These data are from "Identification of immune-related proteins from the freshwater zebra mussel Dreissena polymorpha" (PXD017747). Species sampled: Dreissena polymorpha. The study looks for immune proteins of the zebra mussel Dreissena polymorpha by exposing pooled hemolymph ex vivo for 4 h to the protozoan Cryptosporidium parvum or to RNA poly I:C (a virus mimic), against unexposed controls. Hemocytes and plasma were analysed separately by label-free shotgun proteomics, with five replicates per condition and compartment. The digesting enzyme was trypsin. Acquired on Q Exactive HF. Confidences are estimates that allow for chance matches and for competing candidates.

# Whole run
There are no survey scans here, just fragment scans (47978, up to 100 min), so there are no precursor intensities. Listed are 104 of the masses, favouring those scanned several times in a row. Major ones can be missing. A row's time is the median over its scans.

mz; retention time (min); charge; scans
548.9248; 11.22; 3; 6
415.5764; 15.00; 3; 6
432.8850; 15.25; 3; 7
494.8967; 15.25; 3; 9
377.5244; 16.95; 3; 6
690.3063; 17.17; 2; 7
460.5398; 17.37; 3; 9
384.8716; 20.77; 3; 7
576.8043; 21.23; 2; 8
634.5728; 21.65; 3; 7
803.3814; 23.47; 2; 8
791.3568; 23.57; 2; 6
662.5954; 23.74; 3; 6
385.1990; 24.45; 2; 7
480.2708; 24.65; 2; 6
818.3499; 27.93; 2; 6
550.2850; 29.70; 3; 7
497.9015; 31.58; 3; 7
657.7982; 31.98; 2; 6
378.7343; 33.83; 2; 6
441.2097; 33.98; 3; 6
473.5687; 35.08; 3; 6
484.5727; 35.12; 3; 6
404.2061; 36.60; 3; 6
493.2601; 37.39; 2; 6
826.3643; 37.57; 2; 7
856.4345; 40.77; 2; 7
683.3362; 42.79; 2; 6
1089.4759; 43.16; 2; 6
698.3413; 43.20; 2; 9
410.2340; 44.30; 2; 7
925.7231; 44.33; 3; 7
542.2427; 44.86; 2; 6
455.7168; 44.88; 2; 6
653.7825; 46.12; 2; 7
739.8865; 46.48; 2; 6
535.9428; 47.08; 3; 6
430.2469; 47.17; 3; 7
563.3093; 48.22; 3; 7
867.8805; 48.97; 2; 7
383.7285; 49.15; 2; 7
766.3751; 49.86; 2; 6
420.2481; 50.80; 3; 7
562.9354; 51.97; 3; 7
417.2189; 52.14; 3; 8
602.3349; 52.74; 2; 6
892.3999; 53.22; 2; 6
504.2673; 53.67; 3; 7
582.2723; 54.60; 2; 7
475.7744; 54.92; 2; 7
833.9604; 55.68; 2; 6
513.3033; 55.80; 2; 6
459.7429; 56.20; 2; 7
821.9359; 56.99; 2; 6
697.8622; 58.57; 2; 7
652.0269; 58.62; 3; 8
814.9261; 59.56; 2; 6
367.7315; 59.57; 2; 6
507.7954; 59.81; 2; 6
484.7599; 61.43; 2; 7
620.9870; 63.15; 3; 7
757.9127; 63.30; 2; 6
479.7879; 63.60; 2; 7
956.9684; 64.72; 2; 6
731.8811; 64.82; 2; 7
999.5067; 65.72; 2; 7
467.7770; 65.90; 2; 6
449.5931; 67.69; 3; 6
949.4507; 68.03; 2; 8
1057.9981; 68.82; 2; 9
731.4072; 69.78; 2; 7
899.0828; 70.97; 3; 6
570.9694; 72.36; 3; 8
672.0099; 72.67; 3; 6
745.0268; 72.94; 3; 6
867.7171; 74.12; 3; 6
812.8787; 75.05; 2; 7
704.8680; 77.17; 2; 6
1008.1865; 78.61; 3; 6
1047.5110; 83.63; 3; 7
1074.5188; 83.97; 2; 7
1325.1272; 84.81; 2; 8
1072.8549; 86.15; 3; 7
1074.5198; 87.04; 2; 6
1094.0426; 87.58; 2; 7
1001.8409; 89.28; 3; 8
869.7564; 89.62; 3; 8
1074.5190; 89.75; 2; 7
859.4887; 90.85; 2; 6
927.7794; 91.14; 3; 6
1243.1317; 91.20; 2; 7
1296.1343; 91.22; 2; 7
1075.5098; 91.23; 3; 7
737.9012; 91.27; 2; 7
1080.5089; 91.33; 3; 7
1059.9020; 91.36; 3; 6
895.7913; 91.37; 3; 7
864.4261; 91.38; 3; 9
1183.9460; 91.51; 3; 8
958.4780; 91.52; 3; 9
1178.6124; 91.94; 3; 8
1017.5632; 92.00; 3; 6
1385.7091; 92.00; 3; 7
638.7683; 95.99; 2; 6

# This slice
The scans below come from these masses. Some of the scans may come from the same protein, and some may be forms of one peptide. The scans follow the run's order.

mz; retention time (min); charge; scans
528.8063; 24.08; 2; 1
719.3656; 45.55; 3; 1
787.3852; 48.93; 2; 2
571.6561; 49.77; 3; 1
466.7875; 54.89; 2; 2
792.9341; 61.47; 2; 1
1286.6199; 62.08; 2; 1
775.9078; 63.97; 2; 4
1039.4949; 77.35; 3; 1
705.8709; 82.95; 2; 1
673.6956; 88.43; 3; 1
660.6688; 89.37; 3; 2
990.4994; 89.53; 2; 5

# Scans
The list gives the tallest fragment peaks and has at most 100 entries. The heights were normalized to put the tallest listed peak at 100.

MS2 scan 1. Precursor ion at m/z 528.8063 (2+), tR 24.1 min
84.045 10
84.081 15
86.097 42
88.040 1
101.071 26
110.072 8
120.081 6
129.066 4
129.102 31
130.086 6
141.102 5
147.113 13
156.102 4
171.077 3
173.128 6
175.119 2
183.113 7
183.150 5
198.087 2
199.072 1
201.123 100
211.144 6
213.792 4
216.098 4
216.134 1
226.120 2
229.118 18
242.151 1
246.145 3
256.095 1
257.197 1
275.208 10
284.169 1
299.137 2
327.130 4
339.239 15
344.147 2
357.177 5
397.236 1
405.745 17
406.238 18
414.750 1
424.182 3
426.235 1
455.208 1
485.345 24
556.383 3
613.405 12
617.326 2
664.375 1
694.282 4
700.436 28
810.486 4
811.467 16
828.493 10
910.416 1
Fragment assignments: 147.113 (y1 +K), 275.208 (y2 +K), 485.345 (y4 +PL), 556.383 (y5 +A), 613.405 (y6 +G), 700.436 (y7 +S), 828.493 (y8 +Q), 414.750 (y8++), 229.118 (b2 +DI), 357.177 (b3 +Q), 129.102 (y1-H2O), 130.086 (y1-NH3), 257.197 (y2-H2O), 810.486 (y8-H2O), 811.467 (y8-NH3), 405.745 (y8-H2O++), 406.238 (y8-NH3++), 88.040 (a1), 201.123 (a2), 129.066 (internal-GA), 183.150 (internal-PL-CO), 198.087 (internal-QS-H2O), 211.144 (internal-PL), 216.098 (internal-QS), 226.120 (internal-GAP), 242.151 (internal-IQ), 339.239 (internal-PLK), 84.045 (Q-NH3 immonium), 84.081 (K-NH3 immonium), 86.097 (L/I immonium), 101.071 (Q immonium)
Likeliest peptide: DIQSGAPLKK [99%]
From: Thymosin beta (DPMN_113171, A0A9D4KH13)

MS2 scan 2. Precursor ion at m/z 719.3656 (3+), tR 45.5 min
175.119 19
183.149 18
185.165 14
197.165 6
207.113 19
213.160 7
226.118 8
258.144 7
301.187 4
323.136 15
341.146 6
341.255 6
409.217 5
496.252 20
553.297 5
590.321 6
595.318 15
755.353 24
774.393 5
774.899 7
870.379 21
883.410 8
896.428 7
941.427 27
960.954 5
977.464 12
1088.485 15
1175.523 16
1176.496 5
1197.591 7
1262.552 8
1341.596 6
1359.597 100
Fragment assignments: 175.119 (y1 +R), 409.217 (y3 +YA), 496.252 (y4 +S), 595.318 (y5 +V), 755.353 (y6 +C[Carbamidomethyl]), 870.379 (y7 +D), 941.427 (y8 +A), 1088.485 (y9 +F), 1175.523 (y10 +S), 1262.552 (y11 +S), 1359.597 (y12 +P), 341.255 (b3 +KVL), 1341.596 (y12-H2O), 185.165 (internal-VL-CO), 213.160 (internal-VL)
Likeliest peptide: KVLVDNKPSSFADC[Carbamidomethyl]VSYAR [99%]
From: E1 ubiquitin-activating enzyme (DPMN_121144, A0A9D4JP70)

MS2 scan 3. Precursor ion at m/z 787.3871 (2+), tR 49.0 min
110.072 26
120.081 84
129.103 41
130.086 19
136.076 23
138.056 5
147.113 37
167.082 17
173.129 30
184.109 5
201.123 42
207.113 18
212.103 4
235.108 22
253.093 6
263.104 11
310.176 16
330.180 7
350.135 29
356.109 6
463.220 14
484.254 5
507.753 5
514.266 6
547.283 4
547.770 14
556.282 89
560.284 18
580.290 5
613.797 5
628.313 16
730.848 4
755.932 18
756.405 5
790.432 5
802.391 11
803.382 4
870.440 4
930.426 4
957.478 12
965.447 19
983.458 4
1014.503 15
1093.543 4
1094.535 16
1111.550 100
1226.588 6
Fragment assignments: 147.113 (y1 +K), 310.176 (y2 +Y), 514.266 (y4 +GF), 628.313 (y5 +N), 756.405 (y6 +K), 870.440 (y7 +N), 957.478 (y8 +S), 1014.503 (y9 +G), 507.753 (y9++), 1111.550 (y10 +P), 556.282 (y10++), 1226.588 (y11 +D), 613.797 (y11++), 730.848 (y13++ +SF), 201.123 (b2 +IS), 463.220 (b4 +FD), 129.103 (y1-H2O), 130.086 (y1-NH3), 1093.543 (y10-H2O), 1094.535 (y10-NH3), 547.283 (y10-H2O++), 547.770 (y10-NH3++), 330.180 (b3-H2O), 173.129 (a2), 207.113 (internal-SF-CO), 235.108 (internal-SF), 263.104 (internal-FD), 350.135 (internal-SFD), 484.254 (internal-PGSNK), 120.081 (F immonium), 136.076 (Y immonium)
Likeliest peptide: ISFDPGSNKNGFYK [99%]
From: Macroglobulin domain-containing protein (DPMN_187125, A0A9D4DNF5)

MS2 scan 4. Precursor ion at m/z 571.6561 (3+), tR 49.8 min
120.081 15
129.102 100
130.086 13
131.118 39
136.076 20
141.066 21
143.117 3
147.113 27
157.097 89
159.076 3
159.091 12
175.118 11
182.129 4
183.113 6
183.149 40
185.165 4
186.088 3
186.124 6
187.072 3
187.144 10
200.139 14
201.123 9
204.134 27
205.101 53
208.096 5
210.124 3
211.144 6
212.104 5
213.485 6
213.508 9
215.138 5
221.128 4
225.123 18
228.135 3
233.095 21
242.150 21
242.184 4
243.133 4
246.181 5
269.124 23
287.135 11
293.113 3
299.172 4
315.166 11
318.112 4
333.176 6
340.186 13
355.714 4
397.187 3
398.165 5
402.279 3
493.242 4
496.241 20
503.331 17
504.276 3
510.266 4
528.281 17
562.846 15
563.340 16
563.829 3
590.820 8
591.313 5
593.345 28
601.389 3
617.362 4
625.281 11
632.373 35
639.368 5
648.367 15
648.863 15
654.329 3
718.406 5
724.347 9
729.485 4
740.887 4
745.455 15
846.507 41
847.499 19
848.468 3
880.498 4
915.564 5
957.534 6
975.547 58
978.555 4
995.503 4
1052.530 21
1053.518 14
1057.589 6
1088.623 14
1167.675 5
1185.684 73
Fragment assignments: 147.113 (y1 +K), 402.279 (y3 +VR), 503.331 (y4 +T), 632.373 (y5 +E), 745.455 (y6 +L), 846.507 (y7 +T), 975.547 (y8 +E), 1088.623 (y9 +I), 1185.684 (y10 +P), 593.345 (y10++), 242.150 (b2 +LQ), 299.172 (b3 +G), 528.281 (b5 +TQ), 129.102 (y1-H2O), 130.086 (y1-NH3), 957.534 (y8-H2O), 1167.675 (y10-H2O), 648.367 (y11-H2O++), 648.863 (y11-NH3++), 225.123 (b2-NH3), 510.266 (b5-H2O), 269.124 (internal-QGT-H2O), 287.135 (internal-QGT), 340.186 (internal-PIE)
Likeliest peptide: LQGTQPIETLETVRK [98%]
From: E1 ubiquitin-activating enzyme (DPMN_121144, A0A9D4JP70)

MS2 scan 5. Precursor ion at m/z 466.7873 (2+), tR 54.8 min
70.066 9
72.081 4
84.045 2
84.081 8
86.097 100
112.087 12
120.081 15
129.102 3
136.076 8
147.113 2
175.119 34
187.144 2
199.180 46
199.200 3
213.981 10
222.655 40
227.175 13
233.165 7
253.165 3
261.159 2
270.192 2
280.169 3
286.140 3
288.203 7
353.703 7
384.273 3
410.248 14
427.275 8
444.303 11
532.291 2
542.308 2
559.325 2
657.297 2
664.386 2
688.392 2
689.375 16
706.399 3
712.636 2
Fragment assignments: none
Likeliest peptide: no peptide assigned

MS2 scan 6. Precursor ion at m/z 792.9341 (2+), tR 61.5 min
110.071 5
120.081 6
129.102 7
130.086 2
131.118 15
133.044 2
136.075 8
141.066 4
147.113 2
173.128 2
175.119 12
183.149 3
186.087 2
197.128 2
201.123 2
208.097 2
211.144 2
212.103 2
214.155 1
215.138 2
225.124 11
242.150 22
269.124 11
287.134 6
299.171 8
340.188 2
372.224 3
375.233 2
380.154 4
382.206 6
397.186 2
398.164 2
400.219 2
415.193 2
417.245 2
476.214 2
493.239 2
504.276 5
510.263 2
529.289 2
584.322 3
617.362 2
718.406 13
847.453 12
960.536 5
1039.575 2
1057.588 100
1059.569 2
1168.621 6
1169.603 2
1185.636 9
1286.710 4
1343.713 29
Compared with scan 4, the neutral mass is about 128.09 Da lighter. Shared peaks include scan 4's b2 and b3. Moved by the same mass: scan 4's y4 to 375.233 (y3 here), y5 to 504.276 (y4 here), y6 to 617.362 (y5 here), y7 to 718.406 (y6 here), y8 to 847.453 (y7 here).
Fragment assignments: 175.119 (y1 +R), 375.233 (y3 +TV), 504.276 (y4 +E), 617.362 (y5 +L), 718.406 (y6 +T), 847.453 (y7 +E), 960.536 (y8 +I), 1057.588 (y9 +P), 1185.636 (y10 +Q), 1286.710 (y11 +T), 1343.713 (y12 +G), 242.150 (b2 +LQ), 299.171 (b3 +G), 400.219 (b4 +T), 1039.575 (y9-H2O), 1168.621 (y10-NH3), 584.322 (y10-H2O++), 225.124 (b2-NH3), 382.206 (b4-H2O), 510.263 (b5-H2O), 214.155 (a2), 372.224 (a4), 173.128 (internal-TV-CO), 183.149 (internal-PI-CO), 186.087 (internal-QG), 197.128 (internal-TL-H2O), 201.123 (internal-TV), 211.144 (internal-PI), 215.138 (internal-TL), 269.124 (internal-QGT-H2O), 287.134 (internal-QGT), 340.188 (internal-PIE), 415.193 (internal-QGTQ)
Likeliest peptide: LQGTQPIETLETVR [99%]
From: E1 ubiquitin-activating enzyme (DPMN_121144, A0A9D4JP70)

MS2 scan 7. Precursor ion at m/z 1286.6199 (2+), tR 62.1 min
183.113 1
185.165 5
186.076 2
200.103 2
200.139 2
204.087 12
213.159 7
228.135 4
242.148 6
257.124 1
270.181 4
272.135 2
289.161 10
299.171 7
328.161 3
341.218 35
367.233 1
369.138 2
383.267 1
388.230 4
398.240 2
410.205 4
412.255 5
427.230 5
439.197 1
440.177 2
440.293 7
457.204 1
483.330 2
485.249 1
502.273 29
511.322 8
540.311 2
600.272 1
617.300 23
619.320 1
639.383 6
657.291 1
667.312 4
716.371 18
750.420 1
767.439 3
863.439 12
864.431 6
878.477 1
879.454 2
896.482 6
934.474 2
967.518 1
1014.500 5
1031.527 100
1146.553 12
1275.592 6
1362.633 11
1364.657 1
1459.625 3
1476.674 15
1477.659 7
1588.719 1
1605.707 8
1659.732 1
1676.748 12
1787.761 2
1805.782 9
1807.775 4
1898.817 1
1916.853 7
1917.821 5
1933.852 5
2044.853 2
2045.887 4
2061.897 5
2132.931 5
Fragment assignments: 289.161 (y2 +NR), 388.230 (y3 +V), 502.273 (y4 +N), 617.300 (y5 +D), 716.371 (y6 +V), 863.439 (y7 +F), 934.474 (y8 +A), 1031.527 (y9 +P), 1146.553 (y10 +D), 1275.592 (y11 +E), 1362.633 (y12 +S), 1476.674 (y13 +N), 1605.707 (y14 +E), 1676.748 (y15 +A), 1805.782 (y16 +E), 1933.852 (y17 +Q), 2061.897 (y18 +Q), 2132.931 (y19 +A), 213.159 (b2 +VL), 341.218 (b3 +Q), 511.322 (b5 +VA), 639.383 (b6 +Q), 767.439 (b7 +Q), 896.482 (b8 +E), 967.518 (b9 +A), 272.135 (y2-NH3), 485.249 (y4-NH3), 600.272 (y5-NH3), 1014.500 (y9-NH3), 1659.732 (y15-NH3), 1787.761 (y16-H2O), 750.420 (b7-NH3), 878.477 (b8-H2O), 879.454 (b8-NH3), 185.165 (a2), 483.330 (a5), 200.103 (internal-AQ), 200.139 (internal-QV-CO), 228.135 (internal-QV), 242.148 (internal-LQ), 257.124 (internal-QQ), 299.171 (internal-QVA), 328.161 (internal-AQQ), 412.255 (internal-LQVA), 427.230 (internal-QVAQ), 457.204 (internal-AQQE)
Likeliest peptide: VLQVAQQEAENSEDPAFVDNVNR [99%]
From: Vinculin (DPMN_012852, A0A9D4N7T8)

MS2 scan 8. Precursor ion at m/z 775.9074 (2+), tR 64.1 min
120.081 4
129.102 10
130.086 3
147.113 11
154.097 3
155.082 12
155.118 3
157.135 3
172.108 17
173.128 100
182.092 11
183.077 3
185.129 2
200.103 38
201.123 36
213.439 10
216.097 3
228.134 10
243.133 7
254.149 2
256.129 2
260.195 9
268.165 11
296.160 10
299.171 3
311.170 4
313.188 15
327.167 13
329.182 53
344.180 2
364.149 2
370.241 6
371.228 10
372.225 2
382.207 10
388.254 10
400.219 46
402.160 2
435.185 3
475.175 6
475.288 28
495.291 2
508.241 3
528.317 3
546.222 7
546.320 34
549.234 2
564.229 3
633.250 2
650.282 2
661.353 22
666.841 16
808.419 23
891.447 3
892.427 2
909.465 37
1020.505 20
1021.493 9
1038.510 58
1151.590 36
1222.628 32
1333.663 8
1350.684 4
Fragment assignments: 147.113 (y1 +K), 260.195 (y2 +L), 388.254 (y3 +Q), 475.288 (y4 +S), 546.320 (y5 +A), 661.353 (y6 +D), 808.419 (y7 +F), 909.465 (y8 +T), 1038.510 (y9 +E), 1151.590 (y10 +I), 1222.628 (y11 +A), 1350.684 (y12 +Q), 201.123 (b2 +TV), 329.182 (b3 +Q), 400.219 (b4 +A), 129.102 (y1-H2O), 130.086 (y1-NH3), 371.228 (y3-NH3), 528.317 (y5-H2O), 891.447 (y8-H2O), 1020.505 (y9-H2O), 1333.663 (y12-NH3), 666.841 (y12-H2O++), 311.170 (b3-H2O), 382.207 (b4-H2O), 495.291 (b5-H2O), 173.128 (a2), 372.225 (a4), 157.135 (internal-AI-CO), 172.108 (internal-QA-CO), 185.129 (internal-AI), 200.103 (internal-QA), 216.097 (internal-SQ), 228.134 (internal-VQ), 243.133 (internal-IE), 299.171 (internal-VQA), 313.188 (internal-QAI), 344.180 (internal-IET), 364.149 (internal-TFD), 402.160 (internal-DASQ), 435.185 (internal-TFDA), 120.081 (F immonium)
Likeliest peptide: TVQAIETFDASQLK [99%]
From: Thymosin beta (DPMN_113171, A0A9D4KH13)

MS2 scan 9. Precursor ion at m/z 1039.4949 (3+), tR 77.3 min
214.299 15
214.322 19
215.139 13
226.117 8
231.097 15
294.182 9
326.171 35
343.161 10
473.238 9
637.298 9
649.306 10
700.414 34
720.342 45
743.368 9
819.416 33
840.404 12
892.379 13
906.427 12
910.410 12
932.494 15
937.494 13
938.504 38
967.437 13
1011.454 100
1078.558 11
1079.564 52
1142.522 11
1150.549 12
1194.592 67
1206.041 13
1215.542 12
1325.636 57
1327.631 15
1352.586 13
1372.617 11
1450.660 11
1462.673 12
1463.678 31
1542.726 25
Fragment assignments: 649.306 (y5), 720.342 (y6 +A), 819.416 (y7 +V), 932.494 (y8 +I), 1079.564 (y9 +F), 1194.592 (y10 +D), 1325.636 (y11 +M), 1462.673 (y12 +H), 215.139 (b2 +LT), 294.182 (b3-H2O), 1372.617 (b12-H2O), 326.171 (internal-PVE), 473.238 (internal-PVEF), 1463.678 (y12 iso1)
Likeliest peptide: LTPVEFEKDDDTNFHMDFIVAC[Carbamidomethyl]SNLR isolated at M+3 [50%] or LTPVEFEKDDDTN[Deamidated]FHMDFIVAC[Carbamidomethyl]SNLR isolated at M+2 [40%]
From: E1 ubiquitin-activating enzyme (DPMN_121144, A0A9D4JP70)

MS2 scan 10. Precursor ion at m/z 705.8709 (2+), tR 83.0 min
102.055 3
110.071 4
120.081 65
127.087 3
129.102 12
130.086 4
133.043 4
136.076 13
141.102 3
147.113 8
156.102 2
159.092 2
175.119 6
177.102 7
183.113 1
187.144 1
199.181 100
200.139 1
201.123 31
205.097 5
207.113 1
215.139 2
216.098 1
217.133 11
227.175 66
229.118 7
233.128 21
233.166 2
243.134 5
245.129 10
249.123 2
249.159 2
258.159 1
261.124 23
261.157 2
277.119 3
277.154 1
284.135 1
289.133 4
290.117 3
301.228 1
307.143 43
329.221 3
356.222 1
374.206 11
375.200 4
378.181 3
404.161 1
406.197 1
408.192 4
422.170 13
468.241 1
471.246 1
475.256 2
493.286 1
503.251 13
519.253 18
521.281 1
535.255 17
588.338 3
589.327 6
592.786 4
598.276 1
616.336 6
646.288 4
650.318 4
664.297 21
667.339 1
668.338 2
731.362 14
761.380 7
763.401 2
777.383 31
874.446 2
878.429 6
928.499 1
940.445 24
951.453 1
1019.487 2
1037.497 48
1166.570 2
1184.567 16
Fragment assignments: 147.113 (y1 +K), 307.143 (y2 +C[Carbamidomethyl]), 422.170 (y3 +D), 535.255 (y4 +L), 664.297 (y5 +E), 777.383 (y6 +L), 940.445 (y7 +Y), 1037.497 (y8 +P), 519.253 (y8++), 1184.567 (y9 +F), 592.786 (y9++), 227.175 (b2 +LI), 129.102 (y1-H2O), 130.086 (y1-NH3), 289.133 (y2-H2O), 290.117 (y2-NH3), 404.161 (y3-H2O), 646.288 (y5-H2O), 1019.487 (y8-H2O), 199.181 (a2), 201.123 (internal-LD-CO), 215.139 (internal-LE-CO), 217.133 (internal-FP-CO), 229.118 (internal-LD), 233.128 (internal-PY-CO), 243.134 (internal-LE), 245.129 (internal-FP), 249.159 (internal-YL-CO), 261.124 (internal-PY), 277.154 (internal-YL), 374.206 (internal-PYL), 406.197 (internal-YLE), 408.192 (internal-FPY), 471.246 (internal-LELD), 503.251 (internal-PYLE), 616.336 (internal-PYLEL), 731.362 (internal-PYLELD), 102.055 (E immonium), 120.081 (F immonium), 133.043 (C(cam) immonium), 136.076 (Y immonium)
Likeliest peptide: LIFPYLELDC[Carbamidomethyl]K [99%]
From: Isocitrate dehydrogenase [NADP] (DPMN_020982, A0A9D4NM55)

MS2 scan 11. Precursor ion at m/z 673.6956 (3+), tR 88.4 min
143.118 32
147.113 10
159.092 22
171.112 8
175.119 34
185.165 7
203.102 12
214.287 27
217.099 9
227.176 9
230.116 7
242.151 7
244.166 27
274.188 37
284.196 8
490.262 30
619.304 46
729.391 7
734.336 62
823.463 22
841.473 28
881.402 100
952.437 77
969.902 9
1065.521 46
Fragment assignments: 175.119 (y1 +R), 274.188 (y2 +V), 490.262 (y4 +SE), 619.304 (y5 +E), 734.336 (y6 +D), 881.402 (y7 +F), 952.437 (y8 +A), 1065.521 (y9 +L), 171.112 (b2 +GI), 284.196 (b3 +L), 841.473 (b9), 823.463 (b9-H2O), 143.118 (a2), 227.176 (internal-IL), 242.151 (internal-LQ)
Likeliest peptide: GILQGTSALLLAFDESEVR [99%]
From: Vinculin (DPMN_012852, A0A9D4N7T8)

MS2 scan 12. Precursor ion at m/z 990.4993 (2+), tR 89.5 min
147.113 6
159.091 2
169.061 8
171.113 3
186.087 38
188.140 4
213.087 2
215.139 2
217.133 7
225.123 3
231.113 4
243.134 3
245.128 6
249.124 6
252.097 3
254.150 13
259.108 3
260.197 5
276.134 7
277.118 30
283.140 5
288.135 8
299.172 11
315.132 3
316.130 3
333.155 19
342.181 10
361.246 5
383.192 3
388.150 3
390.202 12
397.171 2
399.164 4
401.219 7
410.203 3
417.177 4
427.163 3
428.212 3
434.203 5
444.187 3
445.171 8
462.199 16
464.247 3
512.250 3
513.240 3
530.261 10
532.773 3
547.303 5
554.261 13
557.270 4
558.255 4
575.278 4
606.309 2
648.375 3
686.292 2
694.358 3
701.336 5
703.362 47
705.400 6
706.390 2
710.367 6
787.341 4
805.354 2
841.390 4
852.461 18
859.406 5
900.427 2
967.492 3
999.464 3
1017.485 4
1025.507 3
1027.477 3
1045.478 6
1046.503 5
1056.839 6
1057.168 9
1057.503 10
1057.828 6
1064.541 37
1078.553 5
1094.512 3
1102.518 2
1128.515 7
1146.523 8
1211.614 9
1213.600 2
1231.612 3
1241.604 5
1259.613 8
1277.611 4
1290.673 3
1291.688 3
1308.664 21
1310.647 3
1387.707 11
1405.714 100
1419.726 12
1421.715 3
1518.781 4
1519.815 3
Fragment assignments: 147.113 (y1 +K), 260.197 (y2 +I), 361.246 (y3 +T), 648.375 (y5 +TW), 705.400 (y6 +G), 852.461 (y7 +F), 967.492 (y8 +D), 1064.541 (y9 +P), 532.773 (y9++), 1211.614 (y10 +F), 606.309 (y10++), 1308.664 (y11 +P), 1405.714 (y12 +P), 703.362 (y12++), 186.087 (b2 +GQ), 333.155 (b3 +F), 462.199 (b4 +E), 575.278 (b5 +I), 1387.707 (y12-H2O), 694.358 (y12-H2O++), 169.061 (b2-NH3), 316.130 (b3-NH3), 444.187 (b4-H2O), 445.171 (b4-NH3), 557.270 (b5-H2O), 558.255 (b5-NH3), 434.203 (a4), 213.087 (internal-PD), 215.139 (internal-TI), 217.133 (internal-PF-CO), 225.123 (internal-EI-H2O), 243.134 (internal-EI), 245.128 (internal-PF), 249.124 (internal-FE-CO), 259.108 (internal-FE-H2O), 276.134 (internal-QF), 277.118 (internal-FE), 288.135 (internal-TW), 342.181 (internal-PPF), 390.202 (internal-FEI), 401.219 (internal-WTI), 417.177 (internal-PDFG), 554.261 (internal-PPFPD), 159.091 (W immonium)
Likeliest peptide: GQFEIPPFPDFGTWTIK [50%] or GQFELPPFPDFGTWTIK [50%]
From: Macroglobulin domain-containing protein (DPMN_187125, A0A9D4DNF5)

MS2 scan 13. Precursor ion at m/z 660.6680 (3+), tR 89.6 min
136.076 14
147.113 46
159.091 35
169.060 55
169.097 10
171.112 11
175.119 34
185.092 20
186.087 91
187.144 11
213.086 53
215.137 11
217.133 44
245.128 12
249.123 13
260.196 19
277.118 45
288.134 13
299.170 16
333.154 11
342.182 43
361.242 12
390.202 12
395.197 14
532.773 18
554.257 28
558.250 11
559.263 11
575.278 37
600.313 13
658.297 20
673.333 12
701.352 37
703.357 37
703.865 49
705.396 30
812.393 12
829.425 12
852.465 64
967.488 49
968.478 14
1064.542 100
Fragment assignments: 147.113 (y1 +K), 260.196 (y2 +I), 361.242 (y3 +T), 705.396 (y6 +GTW), 852.465 (y7 +F), 967.488 (y8 +D), 1064.542 (y9 +P), 532.773 (y9++), 703.357 (y12++ +PPF), 186.087 (b2 +GQ), 333.154 (b3 +F), 575.278 (b5 +EI), 169.060 (b2-NH3), 558.250 (b5-NH3), 185.092 (internal-PD-CO), 187.144 (internal-TI-CO), 213.086 (internal-PD), 215.137 (internal-TI), 217.133 (internal-PF-CO), 245.128 (internal-PF), 249.123 (internal-FE-CO), 277.118 (internal-FE), 288.134 (internal-TW), 342.182 (internal-PPF), 390.202 (internal-FEI), 554.257 (internal-PPFPD), 159.091 (W immonium), 703.865 (y12++ iso1)
Likeliest peptide: GQFEIPPFPDFGTWTIK [50%] or GQFELPPFPDFGTWTIK [50%]
From: Macroglobulin domain-containing protein (DPMN_187125, A0A9D4DNF5)

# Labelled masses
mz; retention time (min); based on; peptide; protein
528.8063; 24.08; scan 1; DIQSGAPLKK; Thymosin beta (A0A9D4KH13)
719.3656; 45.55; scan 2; KVLVDNKPSSFADC[Carbamidomethyl]VSYAR; E1 ubiquitin-activating enzyme (A0A9D4JP70)
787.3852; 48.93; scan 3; ISFDPGSNKNGFYK; Macroglobulin domain-containing protein (A0A9D4DNF5)
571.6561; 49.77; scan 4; LQGTQPIETLETVRK; E1 ubiquitin-activating enzyme (A0A9D4JP70)
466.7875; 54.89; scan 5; unlabelled; -
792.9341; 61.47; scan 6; LQGTQPIETLETVR; E1 ubiquitin-activating enzyme (A0A9D4JP70)
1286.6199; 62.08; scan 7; VLQVAQQEAENSEDPAFVDNVNR; Vinculin (A0A9D4N7T8)
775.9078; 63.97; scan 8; TVQAIETFDASQLK; Thymosin beta (A0A9D4KH13)
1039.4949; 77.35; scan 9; LTPVEFEKDDDTNFHMDFIVAC[Carbamidomethyl]SNLR isolated at M+3 (uncertain); E1 ubiquitin-activating enzyme (A0A9D4JP70)
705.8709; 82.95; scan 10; LIFPYLELDC[Carbamidomethyl]K; Isocitrate dehydrogenase [NADP] (A0A9D4NM55)
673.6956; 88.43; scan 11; GILQGTSALLLAFDESEVR; Vinculin (A0A9D4N7T8)
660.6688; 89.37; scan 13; GQFEIPPFPDFGTWTIK (I or L uncertain); Macroglobulin domain-containing protein (A0A9D4DNF5)
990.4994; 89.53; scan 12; GQFEIPPFPDFGTWTIK (I or L uncertain); Macroglobulin domain-containing protein (A0A9D4DNF5)

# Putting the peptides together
- Scans 1 and 8: 2 peptides of Thymosin beta (DPMN_113171, A0A9D4KH13). These scans cover residues 14-23 and 43-56 of its 182 residues.
- Scans 2, 4, 6 and 9: 4 peptides of E1 ubiquitin-activating enzyme (DPMN_121144, A0A9D4JP70). These scans cover residues 671-703 and 839-864 of its 1047 residues.
- Scans 3, 12 and 13: 2 peptides of Macroglobulin domain-containing protein (DPMN_187125, A0A9D4DNF5). These scans cover residues 28-58 of its 445 residues.
- Scans 7 and 11: 2 peptides of Vinculin (DPMN_012852, A0A9D4N7T8). These scans cover residues 94-112 and 637-659 of its 1009 residues.